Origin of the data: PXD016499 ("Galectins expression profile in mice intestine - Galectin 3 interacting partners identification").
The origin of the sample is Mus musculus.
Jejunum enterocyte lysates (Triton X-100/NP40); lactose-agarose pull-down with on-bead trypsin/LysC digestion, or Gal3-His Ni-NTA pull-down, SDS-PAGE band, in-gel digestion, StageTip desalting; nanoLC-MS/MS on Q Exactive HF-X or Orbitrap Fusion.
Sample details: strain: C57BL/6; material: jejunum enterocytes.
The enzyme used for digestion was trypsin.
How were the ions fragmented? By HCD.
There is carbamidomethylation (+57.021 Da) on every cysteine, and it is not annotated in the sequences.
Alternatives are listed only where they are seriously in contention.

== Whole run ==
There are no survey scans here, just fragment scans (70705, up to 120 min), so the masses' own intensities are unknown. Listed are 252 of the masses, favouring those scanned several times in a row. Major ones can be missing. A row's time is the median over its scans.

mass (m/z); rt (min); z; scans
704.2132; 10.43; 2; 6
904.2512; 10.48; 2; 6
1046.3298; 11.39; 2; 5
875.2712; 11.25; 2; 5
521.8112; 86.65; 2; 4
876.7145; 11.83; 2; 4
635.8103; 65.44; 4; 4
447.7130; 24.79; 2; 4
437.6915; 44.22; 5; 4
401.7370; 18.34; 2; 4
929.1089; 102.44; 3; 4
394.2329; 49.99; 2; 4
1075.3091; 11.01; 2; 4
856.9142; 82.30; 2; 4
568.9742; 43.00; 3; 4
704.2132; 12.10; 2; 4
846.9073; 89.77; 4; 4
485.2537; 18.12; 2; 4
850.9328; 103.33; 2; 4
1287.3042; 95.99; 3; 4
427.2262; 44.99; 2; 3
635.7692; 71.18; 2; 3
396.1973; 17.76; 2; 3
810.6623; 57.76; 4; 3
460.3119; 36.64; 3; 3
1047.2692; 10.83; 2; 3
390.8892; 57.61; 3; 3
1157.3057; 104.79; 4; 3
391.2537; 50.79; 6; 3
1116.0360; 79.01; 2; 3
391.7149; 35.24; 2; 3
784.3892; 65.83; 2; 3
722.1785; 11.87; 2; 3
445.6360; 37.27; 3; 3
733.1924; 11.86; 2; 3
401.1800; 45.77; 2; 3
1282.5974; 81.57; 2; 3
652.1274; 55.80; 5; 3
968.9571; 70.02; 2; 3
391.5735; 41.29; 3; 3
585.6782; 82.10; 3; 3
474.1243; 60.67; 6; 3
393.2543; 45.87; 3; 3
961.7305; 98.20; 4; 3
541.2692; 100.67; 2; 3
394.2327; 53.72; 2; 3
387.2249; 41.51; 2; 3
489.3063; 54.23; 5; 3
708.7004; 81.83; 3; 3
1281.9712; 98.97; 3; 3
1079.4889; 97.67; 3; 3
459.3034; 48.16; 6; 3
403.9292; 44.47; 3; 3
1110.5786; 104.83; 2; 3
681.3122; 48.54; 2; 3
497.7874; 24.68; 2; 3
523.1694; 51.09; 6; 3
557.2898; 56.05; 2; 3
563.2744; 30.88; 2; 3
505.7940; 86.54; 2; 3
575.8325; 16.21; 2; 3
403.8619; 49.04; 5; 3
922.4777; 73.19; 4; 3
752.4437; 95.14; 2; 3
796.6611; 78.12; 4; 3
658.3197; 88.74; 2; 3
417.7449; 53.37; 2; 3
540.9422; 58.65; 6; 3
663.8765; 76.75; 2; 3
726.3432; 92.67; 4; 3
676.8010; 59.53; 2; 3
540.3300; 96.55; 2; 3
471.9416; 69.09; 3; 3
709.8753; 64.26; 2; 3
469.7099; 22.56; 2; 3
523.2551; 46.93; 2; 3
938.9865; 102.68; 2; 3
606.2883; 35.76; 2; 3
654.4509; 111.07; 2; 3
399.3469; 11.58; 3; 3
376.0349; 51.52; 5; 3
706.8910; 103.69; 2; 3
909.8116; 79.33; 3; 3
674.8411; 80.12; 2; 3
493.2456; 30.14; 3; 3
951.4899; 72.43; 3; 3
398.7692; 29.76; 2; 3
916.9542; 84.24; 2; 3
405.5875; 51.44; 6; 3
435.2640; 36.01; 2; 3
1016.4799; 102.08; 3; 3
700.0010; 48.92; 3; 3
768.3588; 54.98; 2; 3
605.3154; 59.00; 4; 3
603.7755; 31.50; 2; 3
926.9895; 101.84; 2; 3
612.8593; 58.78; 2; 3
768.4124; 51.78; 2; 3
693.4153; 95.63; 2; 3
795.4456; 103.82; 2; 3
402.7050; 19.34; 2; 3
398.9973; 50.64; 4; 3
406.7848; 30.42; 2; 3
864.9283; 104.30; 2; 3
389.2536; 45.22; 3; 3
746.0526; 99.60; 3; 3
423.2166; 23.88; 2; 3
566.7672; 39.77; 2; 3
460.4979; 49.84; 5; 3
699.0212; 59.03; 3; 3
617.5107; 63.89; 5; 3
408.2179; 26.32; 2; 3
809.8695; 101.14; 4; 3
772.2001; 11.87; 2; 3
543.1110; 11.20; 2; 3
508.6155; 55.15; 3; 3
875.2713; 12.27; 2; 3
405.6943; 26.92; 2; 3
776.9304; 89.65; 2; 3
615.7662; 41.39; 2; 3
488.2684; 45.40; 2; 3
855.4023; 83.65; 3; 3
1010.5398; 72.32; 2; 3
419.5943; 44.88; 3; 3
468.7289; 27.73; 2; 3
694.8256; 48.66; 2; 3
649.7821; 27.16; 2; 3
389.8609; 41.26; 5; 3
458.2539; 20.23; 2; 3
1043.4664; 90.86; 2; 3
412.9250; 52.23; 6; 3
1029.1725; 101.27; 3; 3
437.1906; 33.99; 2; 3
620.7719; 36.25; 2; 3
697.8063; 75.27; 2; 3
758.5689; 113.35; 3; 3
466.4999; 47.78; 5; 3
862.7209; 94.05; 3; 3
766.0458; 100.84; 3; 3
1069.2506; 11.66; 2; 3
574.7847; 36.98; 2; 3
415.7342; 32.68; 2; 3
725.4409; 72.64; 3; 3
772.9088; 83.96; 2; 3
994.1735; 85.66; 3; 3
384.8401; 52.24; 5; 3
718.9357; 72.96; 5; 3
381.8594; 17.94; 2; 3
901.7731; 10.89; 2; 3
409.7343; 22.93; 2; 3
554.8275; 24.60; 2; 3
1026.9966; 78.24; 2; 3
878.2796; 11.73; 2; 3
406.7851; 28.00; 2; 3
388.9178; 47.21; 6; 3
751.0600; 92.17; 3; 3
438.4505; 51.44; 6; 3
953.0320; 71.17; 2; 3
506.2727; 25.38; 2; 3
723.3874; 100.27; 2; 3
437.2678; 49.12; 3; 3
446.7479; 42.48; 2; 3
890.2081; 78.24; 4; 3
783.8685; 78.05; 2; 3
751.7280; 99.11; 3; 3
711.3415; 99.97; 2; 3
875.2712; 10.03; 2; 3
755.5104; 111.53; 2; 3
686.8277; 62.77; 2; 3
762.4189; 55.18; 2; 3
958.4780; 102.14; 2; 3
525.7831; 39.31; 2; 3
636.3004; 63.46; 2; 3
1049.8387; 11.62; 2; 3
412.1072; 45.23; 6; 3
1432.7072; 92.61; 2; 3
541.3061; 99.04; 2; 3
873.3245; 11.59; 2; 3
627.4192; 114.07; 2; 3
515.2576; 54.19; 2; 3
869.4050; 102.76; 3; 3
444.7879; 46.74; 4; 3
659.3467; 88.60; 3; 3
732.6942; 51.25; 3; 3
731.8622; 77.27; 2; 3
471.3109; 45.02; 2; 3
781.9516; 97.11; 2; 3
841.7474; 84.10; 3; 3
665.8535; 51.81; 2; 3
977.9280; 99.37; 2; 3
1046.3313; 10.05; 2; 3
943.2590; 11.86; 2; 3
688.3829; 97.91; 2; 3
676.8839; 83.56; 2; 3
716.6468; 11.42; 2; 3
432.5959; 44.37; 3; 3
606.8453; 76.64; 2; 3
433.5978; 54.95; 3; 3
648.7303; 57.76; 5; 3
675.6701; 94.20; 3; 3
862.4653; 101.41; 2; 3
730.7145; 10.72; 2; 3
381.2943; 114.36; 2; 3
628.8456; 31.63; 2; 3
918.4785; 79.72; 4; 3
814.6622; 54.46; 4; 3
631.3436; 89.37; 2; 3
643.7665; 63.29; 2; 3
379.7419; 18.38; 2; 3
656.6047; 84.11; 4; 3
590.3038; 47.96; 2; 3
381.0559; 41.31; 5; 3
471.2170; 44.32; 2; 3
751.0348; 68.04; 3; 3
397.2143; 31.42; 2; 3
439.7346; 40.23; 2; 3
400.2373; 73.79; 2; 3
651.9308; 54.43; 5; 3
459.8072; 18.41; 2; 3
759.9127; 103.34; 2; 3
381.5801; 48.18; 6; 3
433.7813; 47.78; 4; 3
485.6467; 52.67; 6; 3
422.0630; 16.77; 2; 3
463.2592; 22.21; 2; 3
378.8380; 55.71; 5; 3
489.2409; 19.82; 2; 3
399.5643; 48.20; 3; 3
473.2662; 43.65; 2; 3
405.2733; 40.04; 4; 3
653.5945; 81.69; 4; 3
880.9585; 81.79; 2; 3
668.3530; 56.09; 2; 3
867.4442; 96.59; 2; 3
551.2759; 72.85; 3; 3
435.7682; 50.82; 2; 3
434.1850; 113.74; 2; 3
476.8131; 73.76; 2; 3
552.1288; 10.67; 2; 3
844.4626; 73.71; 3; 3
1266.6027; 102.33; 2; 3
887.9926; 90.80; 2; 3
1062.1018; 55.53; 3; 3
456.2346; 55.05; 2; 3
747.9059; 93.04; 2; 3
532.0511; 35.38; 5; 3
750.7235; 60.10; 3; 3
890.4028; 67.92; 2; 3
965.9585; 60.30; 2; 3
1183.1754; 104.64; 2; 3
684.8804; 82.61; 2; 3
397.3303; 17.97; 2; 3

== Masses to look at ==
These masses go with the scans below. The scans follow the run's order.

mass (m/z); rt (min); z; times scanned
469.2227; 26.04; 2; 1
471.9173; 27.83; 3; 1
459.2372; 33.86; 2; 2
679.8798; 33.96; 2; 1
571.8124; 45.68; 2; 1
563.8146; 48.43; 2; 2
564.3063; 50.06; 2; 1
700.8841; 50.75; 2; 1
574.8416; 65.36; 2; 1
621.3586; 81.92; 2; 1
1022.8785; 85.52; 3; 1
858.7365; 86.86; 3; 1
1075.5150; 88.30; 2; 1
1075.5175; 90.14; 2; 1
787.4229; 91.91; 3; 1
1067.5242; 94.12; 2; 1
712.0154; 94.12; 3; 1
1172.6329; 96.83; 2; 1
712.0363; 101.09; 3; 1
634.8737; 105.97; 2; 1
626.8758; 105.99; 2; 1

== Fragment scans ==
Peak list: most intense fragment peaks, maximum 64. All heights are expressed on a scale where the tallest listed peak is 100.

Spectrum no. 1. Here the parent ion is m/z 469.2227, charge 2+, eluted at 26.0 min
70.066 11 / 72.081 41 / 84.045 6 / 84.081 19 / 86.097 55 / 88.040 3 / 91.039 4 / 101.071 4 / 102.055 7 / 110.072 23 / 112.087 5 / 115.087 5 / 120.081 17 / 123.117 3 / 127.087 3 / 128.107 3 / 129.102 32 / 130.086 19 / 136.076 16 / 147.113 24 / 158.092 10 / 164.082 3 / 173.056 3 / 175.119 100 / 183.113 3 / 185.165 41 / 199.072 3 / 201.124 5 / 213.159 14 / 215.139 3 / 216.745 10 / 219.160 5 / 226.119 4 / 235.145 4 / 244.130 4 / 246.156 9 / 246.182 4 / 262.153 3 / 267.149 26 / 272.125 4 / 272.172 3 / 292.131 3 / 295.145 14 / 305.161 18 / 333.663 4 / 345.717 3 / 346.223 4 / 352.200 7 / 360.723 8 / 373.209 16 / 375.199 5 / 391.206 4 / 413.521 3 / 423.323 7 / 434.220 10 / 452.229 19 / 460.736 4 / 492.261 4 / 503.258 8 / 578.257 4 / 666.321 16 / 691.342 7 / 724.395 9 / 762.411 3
Matched peaks:
Imm-V: 72.081
Imm-E-H2O: 84.045
a1: 88.040
Imm-Q: 101.071
Imm-E: 102.055
Imm-R-NH3: 112.087
Imm-Y: 136.076
y1-NH3: 158.092
b2: 173.056
y1: 175.119
a3: 244.130
y2: 246.156
b3: 272.125
y5++: 333.663
y3: 375.199
y4: 503.258
y5: 666.321
What it could be: {"DGVYQEAR": "very strong, 99%"}

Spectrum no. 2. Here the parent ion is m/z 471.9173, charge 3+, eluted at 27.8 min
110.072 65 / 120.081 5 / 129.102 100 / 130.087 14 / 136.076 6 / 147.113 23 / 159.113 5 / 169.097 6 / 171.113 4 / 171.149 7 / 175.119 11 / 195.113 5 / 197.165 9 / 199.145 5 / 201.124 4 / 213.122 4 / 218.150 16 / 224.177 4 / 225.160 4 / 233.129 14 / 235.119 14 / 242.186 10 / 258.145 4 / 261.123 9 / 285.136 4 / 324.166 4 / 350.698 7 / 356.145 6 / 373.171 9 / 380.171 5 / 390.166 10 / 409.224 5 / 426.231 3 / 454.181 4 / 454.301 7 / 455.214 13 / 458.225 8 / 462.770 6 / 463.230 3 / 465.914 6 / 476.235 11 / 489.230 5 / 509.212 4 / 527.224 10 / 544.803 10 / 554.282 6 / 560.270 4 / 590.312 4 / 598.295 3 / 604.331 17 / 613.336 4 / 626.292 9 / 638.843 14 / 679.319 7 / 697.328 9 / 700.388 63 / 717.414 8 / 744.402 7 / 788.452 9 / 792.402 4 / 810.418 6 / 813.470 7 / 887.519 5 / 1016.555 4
Matched peaks:
Imm-H: 110.072
y1-H2O: 129.102
y1-NH3: 130.087
Imm-Y: 136.076
y1: 147.113
int VA: 171.113
y2-NH3: 201.124
y2: 218.150
int PY-CO: 233.129
b2: 235.119
int IK: 242.186
int KE: 258.145
int PY: 261.123
y6-NH3++: 350.698
b3-H2O: 380.171
int PYE: 390.166
y11+++: 426.231
y4-H2O: 458.225
prec-H2O+++: 465.914
y4: 476.235
b4-H2O: 509.212
b4: 527.224
int PYEVA: 560.270
y10++: 590.312
a5: 598.295
y5: 604.331
b5: 626.292
y11++: 638.843
b6-H2O: 679.319
b6: 697.328
y6-NH3: 700.388
y6: 717.414
y7: 788.452
b7-H2O: 792.402
b7: 810.418
y8: 887.519
y9: 1016.555
What it could be: {"HPYEVAIKEEAK": "very strong, 99%"}

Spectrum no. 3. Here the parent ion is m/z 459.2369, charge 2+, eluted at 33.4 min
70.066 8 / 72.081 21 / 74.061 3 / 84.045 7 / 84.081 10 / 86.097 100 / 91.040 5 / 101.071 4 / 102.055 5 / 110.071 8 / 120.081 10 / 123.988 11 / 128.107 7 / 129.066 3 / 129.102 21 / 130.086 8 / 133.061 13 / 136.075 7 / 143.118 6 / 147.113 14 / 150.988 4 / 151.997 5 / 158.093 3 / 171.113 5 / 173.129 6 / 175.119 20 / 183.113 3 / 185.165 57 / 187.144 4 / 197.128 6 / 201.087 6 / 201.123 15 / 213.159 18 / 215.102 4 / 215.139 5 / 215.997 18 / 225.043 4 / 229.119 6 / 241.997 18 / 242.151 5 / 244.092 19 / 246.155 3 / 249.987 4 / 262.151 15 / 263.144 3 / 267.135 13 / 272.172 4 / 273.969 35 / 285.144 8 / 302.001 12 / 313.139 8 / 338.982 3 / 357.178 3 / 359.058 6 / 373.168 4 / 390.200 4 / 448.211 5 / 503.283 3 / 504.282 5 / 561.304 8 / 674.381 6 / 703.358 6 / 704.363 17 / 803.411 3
Matched peaks:
Imm-Q-NH3: 84.045
Imm-L/I: 86.097
Imm-Q: 101.071
y1-NH3: 158.093
y1: 175.119
b2: 244.092
y2: 262.151
b3: 357.178
y4: 448.211
y5: 561.304
y6: 674.381
What it could be: {"DQILADSR": "very strong, 98%"}

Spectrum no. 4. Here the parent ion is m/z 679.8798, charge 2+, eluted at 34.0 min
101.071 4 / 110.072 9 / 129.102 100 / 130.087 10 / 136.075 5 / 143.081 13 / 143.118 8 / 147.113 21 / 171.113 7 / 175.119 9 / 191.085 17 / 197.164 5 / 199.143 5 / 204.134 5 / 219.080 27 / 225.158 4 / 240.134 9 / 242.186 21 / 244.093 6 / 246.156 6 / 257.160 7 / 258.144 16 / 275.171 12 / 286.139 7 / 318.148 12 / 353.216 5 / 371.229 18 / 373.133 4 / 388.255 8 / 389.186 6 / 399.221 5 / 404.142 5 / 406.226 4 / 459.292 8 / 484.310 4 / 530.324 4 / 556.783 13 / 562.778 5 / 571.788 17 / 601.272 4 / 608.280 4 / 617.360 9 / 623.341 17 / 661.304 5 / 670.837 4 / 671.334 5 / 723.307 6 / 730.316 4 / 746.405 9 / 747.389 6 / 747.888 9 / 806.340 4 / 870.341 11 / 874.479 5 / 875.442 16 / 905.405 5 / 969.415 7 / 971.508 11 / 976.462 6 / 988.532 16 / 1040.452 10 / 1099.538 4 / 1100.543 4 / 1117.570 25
Matched peaks:
Imm-Q: 101.071
y1-H2O: 129.102
y1-NH3: 130.087
y1: 147.113
b2-NH3: 225.158
b2: 242.186
y2-H2O: 257.160
y2-NH3: 258.144
y2: 275.171
b3-H2O: 353.216
b3: 371.229
y3: 388.255
y4: 459.292
b4: 484.310
y5: 530.324
y6: 617.360
y11++: 623.341
y7: 746.405
y8: 875.442
b9: 971.508
y9: 988.532
y10-NH3: 1100.543
y10: 1117.570
What it could be: {"LKELEESAAIQK": "very strong, 99%"}
Apparently also in the isolation window: SMVAVM[+15.9949]DSDTTGK, 2+, precursor 679.30. Ions: y2 204.134, b2 219.080, b3 318.148, b4 389.186, y4 406.226, y9 969.415, y10 1040.452

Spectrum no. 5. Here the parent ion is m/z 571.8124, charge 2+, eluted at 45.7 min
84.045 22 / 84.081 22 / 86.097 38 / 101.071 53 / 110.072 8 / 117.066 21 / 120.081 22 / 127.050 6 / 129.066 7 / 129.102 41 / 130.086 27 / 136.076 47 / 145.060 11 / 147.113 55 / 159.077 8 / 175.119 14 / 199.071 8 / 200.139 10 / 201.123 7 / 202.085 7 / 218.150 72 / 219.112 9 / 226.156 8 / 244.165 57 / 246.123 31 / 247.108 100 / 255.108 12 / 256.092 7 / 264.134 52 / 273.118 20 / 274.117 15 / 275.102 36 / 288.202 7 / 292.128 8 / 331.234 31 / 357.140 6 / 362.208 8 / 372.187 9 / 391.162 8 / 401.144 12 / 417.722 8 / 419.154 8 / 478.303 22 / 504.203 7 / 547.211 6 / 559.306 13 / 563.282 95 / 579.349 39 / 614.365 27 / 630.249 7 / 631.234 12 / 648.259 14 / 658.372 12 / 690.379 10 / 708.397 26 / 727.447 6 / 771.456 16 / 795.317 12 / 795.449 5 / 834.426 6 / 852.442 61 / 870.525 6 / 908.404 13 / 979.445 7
Matched peaks:
Imm-E-H2O: 84.045
Imm-L/I: 86.097
Imm-Q: 101.071
b2: 159.077
y1: 175.119
y2: 288.202
y5: 614.365
y6: 727.447
What it could be: {"TGQEIP[+15.9949]VNLR": "weak, 40%"}

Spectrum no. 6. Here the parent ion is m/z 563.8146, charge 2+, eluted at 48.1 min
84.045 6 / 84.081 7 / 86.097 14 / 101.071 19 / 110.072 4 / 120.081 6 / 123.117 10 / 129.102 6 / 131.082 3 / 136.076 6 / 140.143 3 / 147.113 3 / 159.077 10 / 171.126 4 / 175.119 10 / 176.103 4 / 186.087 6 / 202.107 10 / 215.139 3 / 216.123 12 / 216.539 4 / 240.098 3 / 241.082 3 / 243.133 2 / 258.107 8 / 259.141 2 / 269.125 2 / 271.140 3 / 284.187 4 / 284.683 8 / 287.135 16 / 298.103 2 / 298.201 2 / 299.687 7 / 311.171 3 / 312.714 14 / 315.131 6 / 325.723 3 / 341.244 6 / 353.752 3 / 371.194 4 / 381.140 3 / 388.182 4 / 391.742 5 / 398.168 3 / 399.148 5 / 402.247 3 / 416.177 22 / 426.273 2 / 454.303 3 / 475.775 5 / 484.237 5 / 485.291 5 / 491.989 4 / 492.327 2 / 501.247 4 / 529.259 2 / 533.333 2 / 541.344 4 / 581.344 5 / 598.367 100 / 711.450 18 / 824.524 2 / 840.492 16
Matched peaks:
Imm-E-H2O: 84.045
Imm-L/I: 86.097
Imm-Q: 101.071
a2: 131.082
b2: 159.077
y1: 175.119
int GQ: 186.087
int EI-CO: 215.139
int QE-H2O: 240.098
int EI: 243.133
int QE: 258.107
a3: 259.141
b3-H2O: 269.125
b3: 287.135
y5++: 299.687
int PVN: 311.171
int GQE: 315.131
int QEI: 371.194
a4: 388.182
b4-H2O: 398.168
b4-NH3: 399.148
y3: 402.247
b4: 416.177
y8-H2O++: 475.775
b5: 529.259
y5-NH3: 581.344
y5: 598.367
y6: 711.450
y7: 840.492
What it could be: {"TGQEIPVNLR": "very strong, 99%"}

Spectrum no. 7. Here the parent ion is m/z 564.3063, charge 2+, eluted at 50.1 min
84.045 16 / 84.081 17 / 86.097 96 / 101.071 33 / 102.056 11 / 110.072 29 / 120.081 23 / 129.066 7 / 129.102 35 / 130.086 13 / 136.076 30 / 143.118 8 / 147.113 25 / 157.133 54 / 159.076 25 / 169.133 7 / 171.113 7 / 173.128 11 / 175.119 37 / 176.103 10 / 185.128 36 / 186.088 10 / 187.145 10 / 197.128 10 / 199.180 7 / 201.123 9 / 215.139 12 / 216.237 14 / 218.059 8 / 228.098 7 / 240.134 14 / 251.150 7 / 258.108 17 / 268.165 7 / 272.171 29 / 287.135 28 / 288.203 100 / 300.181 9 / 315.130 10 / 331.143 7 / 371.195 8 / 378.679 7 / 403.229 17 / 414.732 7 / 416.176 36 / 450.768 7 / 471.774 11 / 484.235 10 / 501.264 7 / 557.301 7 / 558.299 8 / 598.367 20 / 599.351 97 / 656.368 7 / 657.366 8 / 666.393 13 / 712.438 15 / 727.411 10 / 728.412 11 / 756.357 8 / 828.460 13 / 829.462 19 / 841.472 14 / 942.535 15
Compared with scan 6, this peptide measures about 0.98 Da heavier. Shared peaks include that scan's b2, b3, b4 and y1. Moved by the same mass, divided by the ion's charge: that scan's y3 to 403.229, y5 to 599.351, y5++ to 300.181, y6 to 712.438, y7 to 841.472.
Matched peaks:
Imm-E-H2O: 84.045
Imm-L/I: 86.097
Imm-Q: 101.071
Imm-E: 102.056
b2: 159.076
y1: 175.119
b3: 287.135
y2: 288.203
y5++: 300.181
int GQE: 315.130
int QEI: 371.195
y3: 403.229
b4: 416.176
y5: 599.351
y6: 712.438
y7: 841.472
What it could be: {"TGQEIPVN[+0.9840]LR": "very strong, 99%"}

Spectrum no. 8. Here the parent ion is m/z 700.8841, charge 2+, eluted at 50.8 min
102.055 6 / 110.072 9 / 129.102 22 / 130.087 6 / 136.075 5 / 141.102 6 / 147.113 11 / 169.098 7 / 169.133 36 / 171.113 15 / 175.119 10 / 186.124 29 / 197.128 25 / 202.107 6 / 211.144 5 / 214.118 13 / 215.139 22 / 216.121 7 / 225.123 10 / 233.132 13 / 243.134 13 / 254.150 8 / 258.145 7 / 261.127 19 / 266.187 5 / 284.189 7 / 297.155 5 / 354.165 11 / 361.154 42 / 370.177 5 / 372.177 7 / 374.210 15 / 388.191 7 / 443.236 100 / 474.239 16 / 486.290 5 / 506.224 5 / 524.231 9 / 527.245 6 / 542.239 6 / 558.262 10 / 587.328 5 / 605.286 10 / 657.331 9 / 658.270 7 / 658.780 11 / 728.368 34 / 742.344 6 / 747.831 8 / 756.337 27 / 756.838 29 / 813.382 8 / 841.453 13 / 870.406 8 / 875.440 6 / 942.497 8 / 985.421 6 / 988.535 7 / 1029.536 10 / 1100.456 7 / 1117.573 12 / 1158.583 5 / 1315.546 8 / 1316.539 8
Matched peaks:
Imm-E: 102.055
y1-H2O: 129.102
y1-NH3: 130.087
y1: 147.113
y2-NH3: 258.145
b2-H2O: 266.187
y8: 875.440
y9: 988.535
y10: 1117.573
What it could be: {"[+42.0106]-LKELEESAAIQK": "weak, 40%"}

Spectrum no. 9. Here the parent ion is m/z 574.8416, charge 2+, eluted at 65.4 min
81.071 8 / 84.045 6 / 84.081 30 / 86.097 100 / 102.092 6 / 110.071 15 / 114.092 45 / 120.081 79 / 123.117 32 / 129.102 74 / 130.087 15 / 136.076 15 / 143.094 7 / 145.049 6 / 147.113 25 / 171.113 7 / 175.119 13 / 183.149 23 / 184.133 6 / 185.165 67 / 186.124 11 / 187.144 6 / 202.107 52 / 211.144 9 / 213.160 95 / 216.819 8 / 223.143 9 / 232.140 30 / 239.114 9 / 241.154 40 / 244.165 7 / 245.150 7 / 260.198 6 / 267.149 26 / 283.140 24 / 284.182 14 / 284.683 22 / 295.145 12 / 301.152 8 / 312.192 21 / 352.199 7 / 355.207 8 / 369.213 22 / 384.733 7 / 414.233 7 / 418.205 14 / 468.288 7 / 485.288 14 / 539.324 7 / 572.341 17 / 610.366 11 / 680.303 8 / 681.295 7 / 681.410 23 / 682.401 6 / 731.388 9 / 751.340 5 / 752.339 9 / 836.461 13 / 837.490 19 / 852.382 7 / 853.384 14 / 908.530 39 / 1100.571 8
Matched peaks:
Imm-K-NH3: 84.081
Imm-L/I: 86.097
Imm-H: 110.071
a1: 114.092
y1-H2O: 129.102
y1-NH3: 130.087
y1: 147.113
int VA: 171.113
a2: 213.160
b2-H2O: 223.143
b2: 241.154
y2-NH3: 267.149
b3: 312.192
y3: 355.207
b4: 369.213
b5: 468.288
b6: 539.324
b7: 610.366
y7: 681.410
y9: 837.490
y10: 908.530
What it could be: {"[+42.0106]-VVAGVAAALAHK": "moderate, 80%"}

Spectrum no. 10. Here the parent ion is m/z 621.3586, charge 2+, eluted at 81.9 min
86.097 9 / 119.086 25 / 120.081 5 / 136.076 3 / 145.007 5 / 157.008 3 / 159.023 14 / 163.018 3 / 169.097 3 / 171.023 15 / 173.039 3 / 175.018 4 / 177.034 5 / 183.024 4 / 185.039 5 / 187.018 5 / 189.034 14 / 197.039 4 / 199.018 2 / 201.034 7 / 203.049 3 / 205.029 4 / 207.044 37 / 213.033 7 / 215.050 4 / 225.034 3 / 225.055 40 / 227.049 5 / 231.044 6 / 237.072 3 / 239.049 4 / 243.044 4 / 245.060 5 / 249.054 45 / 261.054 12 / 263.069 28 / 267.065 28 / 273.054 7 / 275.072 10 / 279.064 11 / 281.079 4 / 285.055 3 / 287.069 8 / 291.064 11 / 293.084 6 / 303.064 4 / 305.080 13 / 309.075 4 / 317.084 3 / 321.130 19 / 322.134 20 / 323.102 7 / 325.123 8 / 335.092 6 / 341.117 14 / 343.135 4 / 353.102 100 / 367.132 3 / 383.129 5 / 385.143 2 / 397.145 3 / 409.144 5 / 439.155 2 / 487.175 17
Matched peaks:
Imm-L/I: 86.097
What it could be: {"TLAAAGARGAQVR": "weak, 60%"}

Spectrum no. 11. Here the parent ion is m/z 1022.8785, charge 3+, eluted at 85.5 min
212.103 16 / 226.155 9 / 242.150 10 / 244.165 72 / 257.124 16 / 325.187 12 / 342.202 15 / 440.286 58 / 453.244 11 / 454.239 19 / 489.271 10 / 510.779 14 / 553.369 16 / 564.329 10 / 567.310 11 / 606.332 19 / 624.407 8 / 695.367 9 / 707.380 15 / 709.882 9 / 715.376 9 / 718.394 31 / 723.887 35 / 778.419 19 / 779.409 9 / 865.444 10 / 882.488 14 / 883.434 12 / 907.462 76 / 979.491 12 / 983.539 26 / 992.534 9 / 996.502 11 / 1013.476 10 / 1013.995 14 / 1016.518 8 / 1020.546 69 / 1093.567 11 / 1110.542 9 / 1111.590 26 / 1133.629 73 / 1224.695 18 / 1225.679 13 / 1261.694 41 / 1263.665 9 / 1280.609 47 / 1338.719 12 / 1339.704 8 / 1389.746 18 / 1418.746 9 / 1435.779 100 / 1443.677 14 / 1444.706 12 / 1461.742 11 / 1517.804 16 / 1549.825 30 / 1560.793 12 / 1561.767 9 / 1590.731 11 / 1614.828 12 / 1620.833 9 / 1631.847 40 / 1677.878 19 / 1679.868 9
Matched peaks:
int NP: 212.103
y2-H2O: 226.155
int LQ: 242.150
y2: 244.165
int QQ: 257.124
int PNL: 325.187
y4: 440.286
int PNLQ: 453.244
b9++: 454.239
b10++: 510.779
y5: 553.369
b6: 606.332
y6: 624.407
b7: 707.380
y13-NH3++: 709.882
b14-NH3++: 715.376
y13++: 718.394
b14++: 723.887
b8: 778.419
y8: 882.488
b9: 907.462
y9: 983.539
b10: 1020.546
y10: 1111.590
b11: 1133.629
y11: 1224.695
b12: 1261.694
y12: 1338.719
b13: 1389.746
y13-NH3: 1418.746
y13: 1435.779
b15: 1517.804
y14: 1549.825
b16-NH3: 1614.828
b16: 1631.847
y16: 1677.878
What it could be: {"HGLANLTAELLQQGANPNLQTEEALPVPK": "very strong, 99%"}

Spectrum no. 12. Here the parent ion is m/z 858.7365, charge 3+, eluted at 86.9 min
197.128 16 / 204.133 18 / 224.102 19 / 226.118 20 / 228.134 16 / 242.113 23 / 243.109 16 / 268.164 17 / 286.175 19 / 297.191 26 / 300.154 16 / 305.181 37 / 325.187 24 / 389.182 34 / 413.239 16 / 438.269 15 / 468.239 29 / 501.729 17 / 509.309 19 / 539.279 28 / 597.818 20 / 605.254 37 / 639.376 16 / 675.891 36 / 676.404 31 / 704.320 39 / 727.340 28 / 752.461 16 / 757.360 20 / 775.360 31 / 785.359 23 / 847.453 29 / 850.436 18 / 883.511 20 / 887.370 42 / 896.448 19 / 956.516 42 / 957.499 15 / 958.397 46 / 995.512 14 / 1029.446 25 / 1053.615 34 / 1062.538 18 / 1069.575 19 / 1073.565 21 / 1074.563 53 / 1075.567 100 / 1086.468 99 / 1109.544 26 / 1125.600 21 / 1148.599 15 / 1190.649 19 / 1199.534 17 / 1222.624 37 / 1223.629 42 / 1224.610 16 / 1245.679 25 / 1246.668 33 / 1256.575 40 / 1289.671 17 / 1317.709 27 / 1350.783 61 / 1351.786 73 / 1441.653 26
Matched peaks:
y2: 204.133
b2-H2O: 224.102
int GLG: 228.134
b2: 242.113
int GQG: 243.109
y3: 305.181
b3: 389.182
y4: 468.239
y5: 539.279
b5: 605.254
b6: 704.320
y7: 727.340
b7: 775.360
y8: 887.370
y9: 958.397
y10: 1029.446
y11: 1086.468
y12: 1199.534
y13: 1256.575
y15: 1441.653
What it could be: {"[+42.0106]-QAFTDVATGSLGQGLGAACGMAYTGK": "strong, 90%"}

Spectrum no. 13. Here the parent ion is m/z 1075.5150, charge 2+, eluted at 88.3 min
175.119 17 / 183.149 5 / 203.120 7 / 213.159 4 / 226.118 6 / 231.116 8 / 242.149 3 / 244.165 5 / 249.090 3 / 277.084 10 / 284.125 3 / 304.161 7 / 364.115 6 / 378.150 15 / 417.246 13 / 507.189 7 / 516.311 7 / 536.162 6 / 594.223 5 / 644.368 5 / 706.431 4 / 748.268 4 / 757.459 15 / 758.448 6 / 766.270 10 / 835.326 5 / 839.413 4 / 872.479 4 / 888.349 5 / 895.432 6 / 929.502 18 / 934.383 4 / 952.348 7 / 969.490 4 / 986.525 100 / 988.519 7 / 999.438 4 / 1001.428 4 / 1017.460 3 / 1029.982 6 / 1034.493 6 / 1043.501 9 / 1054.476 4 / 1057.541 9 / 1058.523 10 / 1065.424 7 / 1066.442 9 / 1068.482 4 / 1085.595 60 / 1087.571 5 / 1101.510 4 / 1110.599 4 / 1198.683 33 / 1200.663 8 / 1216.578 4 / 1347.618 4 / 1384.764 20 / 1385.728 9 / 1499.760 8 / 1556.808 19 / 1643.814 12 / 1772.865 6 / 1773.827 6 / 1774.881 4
Matched peaks:
y1: 175.119
a2: 203.120
int LV: 213.159
b2: 231.116
int LQ: 242.149
int M[+15.9949]E-CO: 249.090
int M[+15.9949]E: 277.084
y2: 304.161
int M[+15.9949]ES: 364.115
b3: 378.150
y3: 417.246
b4: 507.189
y4: 516.311
b5: 594.223
y5: 644.368
b7-H2O: 748.268
y6: 757.459
b7: 766.270
y7: 872.479
b8-CH4SO: 888.349
y8: 929.502
b8: 952.348
y9-NH3: 969.490
y9: 986.525
b9-CH4SO: 1001.428
b9: 1065.424
y10: 1085.595
y11: 1198.683
y12: 1384.764
y13: 1499.760
y14: 1556.808
y15: 1643.814
y16: 1772.865
What it could be: {"MVM[+15.9949]ESGDWLVGGDLQVLER": "strong, 95%"}

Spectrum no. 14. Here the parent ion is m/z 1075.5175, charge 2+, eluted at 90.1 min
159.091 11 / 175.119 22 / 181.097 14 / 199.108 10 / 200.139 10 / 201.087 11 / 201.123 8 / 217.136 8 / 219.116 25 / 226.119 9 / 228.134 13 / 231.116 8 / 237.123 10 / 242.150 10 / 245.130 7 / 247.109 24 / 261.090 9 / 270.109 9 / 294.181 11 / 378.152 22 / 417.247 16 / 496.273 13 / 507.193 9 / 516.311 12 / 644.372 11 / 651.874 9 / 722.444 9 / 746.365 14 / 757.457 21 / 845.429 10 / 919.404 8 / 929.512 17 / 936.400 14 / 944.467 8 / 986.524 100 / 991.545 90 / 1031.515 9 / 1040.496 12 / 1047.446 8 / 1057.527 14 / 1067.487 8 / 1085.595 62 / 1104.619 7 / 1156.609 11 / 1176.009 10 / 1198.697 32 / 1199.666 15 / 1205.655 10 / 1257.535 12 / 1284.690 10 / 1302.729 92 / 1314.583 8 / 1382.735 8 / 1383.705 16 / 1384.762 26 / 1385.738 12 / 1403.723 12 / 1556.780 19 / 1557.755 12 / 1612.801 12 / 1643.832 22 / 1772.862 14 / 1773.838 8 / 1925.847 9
Same precursor as scan 13, but 2 min later. The peaks in common include that scan's y6, y8, y9, y10, y11, y12, y15 and y16.
Matched peaks:
Imm-W: 159.091
y1: 175.119
b2: 231.116
b3: 378.152
y3: 417.247
b4: 507.193
y4: 516.311
y5: 644.372
y6: 757.457
y8: 929.512
y9: 986.524
y10: 1085.595
y11: 1198.697
y12: 1384.762
y15: 1643.832
y16: 1772.862
What it could be: {"MVM[+15.9949]ESGDWLVGGDLQVLER": "weak, 55%", "M[+15.9949]VMESGDWLVGGDLQVLER": "weak, 40%"}
The peaks do not settle the modification site.

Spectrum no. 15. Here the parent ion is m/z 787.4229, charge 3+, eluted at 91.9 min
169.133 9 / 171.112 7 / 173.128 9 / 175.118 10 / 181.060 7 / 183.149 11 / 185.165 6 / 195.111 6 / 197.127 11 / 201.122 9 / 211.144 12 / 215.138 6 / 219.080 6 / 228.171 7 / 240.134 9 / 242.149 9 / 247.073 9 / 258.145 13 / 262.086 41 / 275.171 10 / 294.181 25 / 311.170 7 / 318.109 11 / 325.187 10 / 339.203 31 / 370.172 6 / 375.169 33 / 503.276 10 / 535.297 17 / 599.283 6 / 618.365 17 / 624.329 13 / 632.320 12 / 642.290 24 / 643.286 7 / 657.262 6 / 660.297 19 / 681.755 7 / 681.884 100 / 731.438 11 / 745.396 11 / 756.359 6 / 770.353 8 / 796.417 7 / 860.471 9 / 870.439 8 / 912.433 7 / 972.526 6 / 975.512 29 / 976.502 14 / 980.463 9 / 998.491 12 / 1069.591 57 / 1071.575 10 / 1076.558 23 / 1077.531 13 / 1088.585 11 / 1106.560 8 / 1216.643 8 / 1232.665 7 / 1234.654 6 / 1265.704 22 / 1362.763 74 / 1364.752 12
Matched peaks:
int PV-CO: 169.133
int LP-CO: 183.149
int PP: 195.111
int PV: 197.127
int LP: 211.144
int LQ: 242.149
y2-NH3: 258.145
b2: 262.086
y2: 275.171
int PPV: 294.181
b3-CH4SO: 311.170
int PNL: 325.187
int PLQ: 339.203
b3: 375.169
y4: 503.276
y9++: 535.297
int PSTPLQ: 624.329
y5: 632.320
b6-H2O: 642.290
b6: 660.297
y12++: 681.884
y6: 745.396
b8: 870.439
y8: 972.526
b9: 998.491
y9: 1069.591
b10-H2O: 1077.531
y11: 1265.704
y12: 1362.763
What it could be: {"NM[+15.9949]LPSTPLQPPVPNLLEDIQK": "very strong, 99%"}

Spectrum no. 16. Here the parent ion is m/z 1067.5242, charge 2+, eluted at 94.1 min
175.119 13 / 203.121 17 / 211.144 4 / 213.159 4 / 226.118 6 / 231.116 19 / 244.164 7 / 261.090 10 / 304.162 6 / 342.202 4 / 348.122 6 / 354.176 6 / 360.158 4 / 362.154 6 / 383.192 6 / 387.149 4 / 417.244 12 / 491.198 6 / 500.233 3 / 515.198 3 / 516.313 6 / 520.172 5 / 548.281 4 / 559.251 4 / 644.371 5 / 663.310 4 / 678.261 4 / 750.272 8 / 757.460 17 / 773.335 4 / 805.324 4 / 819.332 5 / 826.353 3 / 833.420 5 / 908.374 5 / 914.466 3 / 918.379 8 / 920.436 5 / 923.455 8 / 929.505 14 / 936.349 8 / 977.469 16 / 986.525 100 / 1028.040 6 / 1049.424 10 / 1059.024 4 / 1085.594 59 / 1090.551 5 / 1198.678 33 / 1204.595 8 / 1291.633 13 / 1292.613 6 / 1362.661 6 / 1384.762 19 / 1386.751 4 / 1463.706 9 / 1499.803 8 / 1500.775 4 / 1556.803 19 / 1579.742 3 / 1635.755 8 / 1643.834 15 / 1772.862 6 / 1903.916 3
Relative to scan 13, the neutral mass is about 15.98 Da lighter. Shared peaks include scan 13's y6, y8, y9, y10, y11, y12, y14 and y15. Shifted by that mass: scan 13's b4 to 491.198, b7 to 750.272, b8 to 936.349.
Matched peaks:
y1: 175.119
a2: 203.121
int LV: 213.159
b2: 231.116
int ME: 261.090
y2: 304.162
int VLE: 342.202
int MES: 348.122
int VME: 360.158
b3: 362.154
y3: 417.244
b4: 491.198
y4: 516.313
y5: 644.371
b7: 750.272
y6: 757.460
y8: 929.505
b8: 936.349
y9: 986.525
y10: 1085.594
y11: 1198.678
y12: 1384.762
y14: 1556.803
y15: 1643.834
y17: 1903.916
What it could be: {"MVMESGDWLVGGDLQVLER": "very strong, 99%"}
Apparently also in the isolation window: SSDPLGDTASNLGSAVDELMR, 2+, precursor 1068.00. Ions: b4 387.149, b5 500.233, y4 548.281, y5 663.310, b8 773.335, y7 833.420, y9 977.469, y10 1090.551, y11 1204.595, y12 1291.633, y13 1362.661, y14 1463.706, y16 1635.755

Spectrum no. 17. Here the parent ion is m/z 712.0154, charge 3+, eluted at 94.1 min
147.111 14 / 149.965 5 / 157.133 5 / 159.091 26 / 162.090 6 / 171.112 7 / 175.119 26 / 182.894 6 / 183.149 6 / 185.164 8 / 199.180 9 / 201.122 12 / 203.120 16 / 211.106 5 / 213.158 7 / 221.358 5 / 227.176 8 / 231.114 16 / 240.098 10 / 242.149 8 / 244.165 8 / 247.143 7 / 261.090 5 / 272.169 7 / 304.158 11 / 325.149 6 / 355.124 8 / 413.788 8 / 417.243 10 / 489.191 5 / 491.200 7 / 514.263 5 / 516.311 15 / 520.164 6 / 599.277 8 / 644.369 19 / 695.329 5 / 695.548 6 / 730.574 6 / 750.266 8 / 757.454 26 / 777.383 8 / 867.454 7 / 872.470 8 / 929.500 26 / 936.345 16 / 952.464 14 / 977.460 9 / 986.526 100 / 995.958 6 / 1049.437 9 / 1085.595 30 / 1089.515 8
Same neutral mass as scan 16, at another charge and at about the same time. Shared peaks include that scan's y2, y3, y4, y5, y6, y8, y9 and y10.
Matched peaks:
Imm-W: 159.091
y1: 175.119
int LV-CO: 185.164
a2: 203.120
int LV: 213.158
b2: 231.114
int LQ: 242.149
int ME: 261.090
y2: 304.158
y3: 417.243
b4: 491.200
int DWLV: 514.263
y4: 516.311
y5: 644.369
b7: 750.266
y6: 757.454
y7: 872.470
y8: 929.500
b8: 936.345
y17++: 952.464
y9: 986.526
b9: 1049.437
y10: 1085.595
What it could be: {"MVMESGDWLVGGDLQVLER": "very strong, 99%"}

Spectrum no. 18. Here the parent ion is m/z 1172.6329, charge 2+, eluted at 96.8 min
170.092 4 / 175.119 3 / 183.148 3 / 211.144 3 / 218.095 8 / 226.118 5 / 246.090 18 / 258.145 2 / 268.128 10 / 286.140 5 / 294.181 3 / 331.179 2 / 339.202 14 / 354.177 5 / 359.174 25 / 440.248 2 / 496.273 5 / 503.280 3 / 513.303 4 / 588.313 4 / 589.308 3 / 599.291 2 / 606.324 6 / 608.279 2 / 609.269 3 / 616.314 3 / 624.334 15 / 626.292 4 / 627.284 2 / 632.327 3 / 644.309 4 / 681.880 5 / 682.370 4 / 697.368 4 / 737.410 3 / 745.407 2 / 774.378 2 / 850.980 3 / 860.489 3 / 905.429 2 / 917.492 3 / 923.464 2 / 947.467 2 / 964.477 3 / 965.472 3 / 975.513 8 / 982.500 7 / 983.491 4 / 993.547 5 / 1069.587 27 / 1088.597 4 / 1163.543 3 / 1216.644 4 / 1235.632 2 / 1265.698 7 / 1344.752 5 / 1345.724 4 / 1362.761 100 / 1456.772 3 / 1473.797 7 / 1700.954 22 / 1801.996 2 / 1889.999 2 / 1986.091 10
Against scan 15, the neutral mass is about 16.00 Da lighter. The peaks in common include that scan's y4, y5, y6, y9, y11, y12 and y12++. Shifted by that mass: scan 15's b2 to 246.090, b3 to 359.174, b6 to 644.309, b9 to 982.500.
Matched peaks:
int LP-CO: 183.148
int LP: 211.144
a2: 218.095
int QP: 226.118
b2: 246.090
y2-NH3: 258.145
int PST-H2O: 268.128
int PST: 286.140
int PPV: 294.181
a3: 331.179
int PLQ: 339.202
b3: 359.174
int TPLQ: 440.248
int PSTPL: 496.273
y4: 503.280
a6: 616.314
int PSTPLQ: 624.334
b6-H2O: 626.292
b6-NH3: 627.284
y5: 632.327
b6: 644.309
y12++: 681.880
y6: 745.407
y15++: 850.980
b9-NH3: 965.472
b9: 982.500
y18++: 993.547
y9: 1069.587
y11: 1265.698
y12-H2O: 1344.752
y12-NH3: 1345.724
y12: 1362.761
y13-NH3: 1473.797
y15: 1700.954
y16: 1801.996
y18: 1986.091
What it could be: {"NMLPSTPLQPPVPNLLEDIQK": "very strong, 99%"}

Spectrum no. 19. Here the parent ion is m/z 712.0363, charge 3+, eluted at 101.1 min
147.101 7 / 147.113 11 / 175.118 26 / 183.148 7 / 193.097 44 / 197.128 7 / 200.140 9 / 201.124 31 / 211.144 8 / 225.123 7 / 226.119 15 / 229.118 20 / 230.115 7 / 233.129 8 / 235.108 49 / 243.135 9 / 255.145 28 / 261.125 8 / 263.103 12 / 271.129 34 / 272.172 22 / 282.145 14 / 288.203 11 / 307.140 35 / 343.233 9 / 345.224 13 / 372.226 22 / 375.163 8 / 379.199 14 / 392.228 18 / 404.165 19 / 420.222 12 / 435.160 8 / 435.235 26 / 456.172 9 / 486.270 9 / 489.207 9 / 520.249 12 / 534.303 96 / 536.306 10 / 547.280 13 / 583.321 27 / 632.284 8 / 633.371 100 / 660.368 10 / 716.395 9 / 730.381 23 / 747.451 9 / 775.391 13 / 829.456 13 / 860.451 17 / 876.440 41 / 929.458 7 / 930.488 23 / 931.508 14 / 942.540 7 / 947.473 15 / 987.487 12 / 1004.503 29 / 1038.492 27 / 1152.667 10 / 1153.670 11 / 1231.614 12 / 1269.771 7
Matched peaks:
y1: 147.113
a2: 201.124
b2: 229.118
b3-H2O: 282.145
y3: 372.226
y4: 486.270
y5: 583.321
y6: 730.381
y7: 829.456
y8: 942.540
y10: 1152.667
y10 iso1: 1153.670
What it could be: {"DLATEGTM[+15.9949]FPLLVFPNPQK": "very strong, 99%"}

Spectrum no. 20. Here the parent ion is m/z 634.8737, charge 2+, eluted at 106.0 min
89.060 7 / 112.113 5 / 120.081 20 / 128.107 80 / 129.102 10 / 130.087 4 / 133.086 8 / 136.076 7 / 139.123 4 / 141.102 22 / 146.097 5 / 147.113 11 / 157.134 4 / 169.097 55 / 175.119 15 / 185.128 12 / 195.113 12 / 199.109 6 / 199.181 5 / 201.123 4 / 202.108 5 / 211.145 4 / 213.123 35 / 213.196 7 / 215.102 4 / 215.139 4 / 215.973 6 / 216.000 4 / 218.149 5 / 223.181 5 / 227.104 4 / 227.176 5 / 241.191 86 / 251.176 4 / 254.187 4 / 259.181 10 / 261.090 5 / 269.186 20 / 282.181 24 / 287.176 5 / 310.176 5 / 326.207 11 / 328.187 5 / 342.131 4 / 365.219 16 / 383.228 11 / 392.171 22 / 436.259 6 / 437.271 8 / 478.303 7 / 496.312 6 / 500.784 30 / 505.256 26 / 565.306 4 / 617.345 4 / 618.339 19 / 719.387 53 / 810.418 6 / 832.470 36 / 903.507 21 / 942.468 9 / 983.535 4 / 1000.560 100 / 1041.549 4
Matched peaks:
a1: 128.107
int PA-CO: 141.102
int AI-CO: 157.134
int PA: 169.097
y1: 175.119
int AI: 185.128
int IL-CO: 199.181
int LP: 211.145
int IT: 215.139
int IL: 227.176
a2: 241.191
b2-H2O: 251.176
b2: 269.186
int LPA: 282.181
int PAIT: 383.228
y3: 392.171
int PAITI: 496.312
y9++: 500.784
y4: 505.256
y5: 618.339
y6: 719.387
y7: 832.470
y8: 903.507
y9-NH3: 983.535
y9: 1000.560
What it could be: {"[+42.0106]-LLPAITILGCR": "moderate, 70%"}

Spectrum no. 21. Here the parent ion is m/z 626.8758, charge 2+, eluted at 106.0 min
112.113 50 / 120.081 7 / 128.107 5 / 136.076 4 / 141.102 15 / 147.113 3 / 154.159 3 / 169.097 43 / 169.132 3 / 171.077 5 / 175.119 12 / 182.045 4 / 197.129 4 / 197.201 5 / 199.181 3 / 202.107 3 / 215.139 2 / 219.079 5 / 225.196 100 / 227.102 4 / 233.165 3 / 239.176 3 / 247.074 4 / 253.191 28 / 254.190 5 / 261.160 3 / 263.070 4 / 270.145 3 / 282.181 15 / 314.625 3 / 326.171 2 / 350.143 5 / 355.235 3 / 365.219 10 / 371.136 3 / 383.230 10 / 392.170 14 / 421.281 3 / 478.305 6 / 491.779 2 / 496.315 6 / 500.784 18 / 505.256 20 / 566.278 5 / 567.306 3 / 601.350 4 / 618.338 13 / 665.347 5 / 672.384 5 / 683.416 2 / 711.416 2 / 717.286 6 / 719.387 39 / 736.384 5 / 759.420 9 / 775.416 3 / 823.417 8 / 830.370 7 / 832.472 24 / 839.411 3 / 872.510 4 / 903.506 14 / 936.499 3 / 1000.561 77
Matched peaks:
a1: 112.113
int PA-CO: 141.102
int PA: 169.097
y1: 175.119
int IT-H2O: 197.129
int IT: 215.139
a2: 225.196
b2: 253.191
int LPA: 282.181
int PAIT: 383.230
y3: 392.170
b4: 421.281
y9-H2O++: 491.779
int PAITI: 496.315
y9++: 500.784
y4: 505.256
y5: 618.338
y6: 719.387
y7: 832.472
y8: 903.506
y9: 1000.561
What it could be: {"[+26.0157]-LLPAITILGCR": "moderate, 80%"}

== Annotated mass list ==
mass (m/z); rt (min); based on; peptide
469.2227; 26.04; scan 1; DGVYQEAR
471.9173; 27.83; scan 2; HPYEVAIKEEAK
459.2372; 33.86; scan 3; DQILADSR
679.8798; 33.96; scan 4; LKELEESAAIQK
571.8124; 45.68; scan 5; TGQEIP[+15.9949]VNLR (only a guess)
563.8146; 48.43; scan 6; TGQEIPVNLR
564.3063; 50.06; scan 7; TGQEIPVN[+0.9840]LR
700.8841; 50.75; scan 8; [+42.0106]-LKELEESAAIQK (only a guess)
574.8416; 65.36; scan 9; [+42.0106]-VVAGVAAALAHK (uncertain)
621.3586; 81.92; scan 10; TLAAAGARGAQVR (uncertain)
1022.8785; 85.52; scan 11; HGLANLTAELLQQGANPNLQTEEALPVPK
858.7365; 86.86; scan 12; [+42.0106]-QAFTDVATGSLGQGLGAACGMAYTGK
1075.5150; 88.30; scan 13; MVM[+15.9949]ESGDWLVGGDLQVLER
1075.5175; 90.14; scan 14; MVM[+15.9949]ESGDWLVGGDLQVLER (site uncertain)
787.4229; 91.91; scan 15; NM[+15.9949]LPSTPLQPPVPNLLEDIQK
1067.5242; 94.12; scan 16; MVMESGDWLVGGDLQVLER
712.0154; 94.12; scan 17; MVMESGDWLVGGDLQVLER
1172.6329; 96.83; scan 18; NMLPSTPLQPPVPNLLEDIQK
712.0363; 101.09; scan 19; DLATEGTM[+15.9949]FPLLVFPNPQK
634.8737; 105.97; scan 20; [+42.0106]-LLPAITILGCR (uncertain)
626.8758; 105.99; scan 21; [+26.0157]-LLPAITILGCR (uncertain)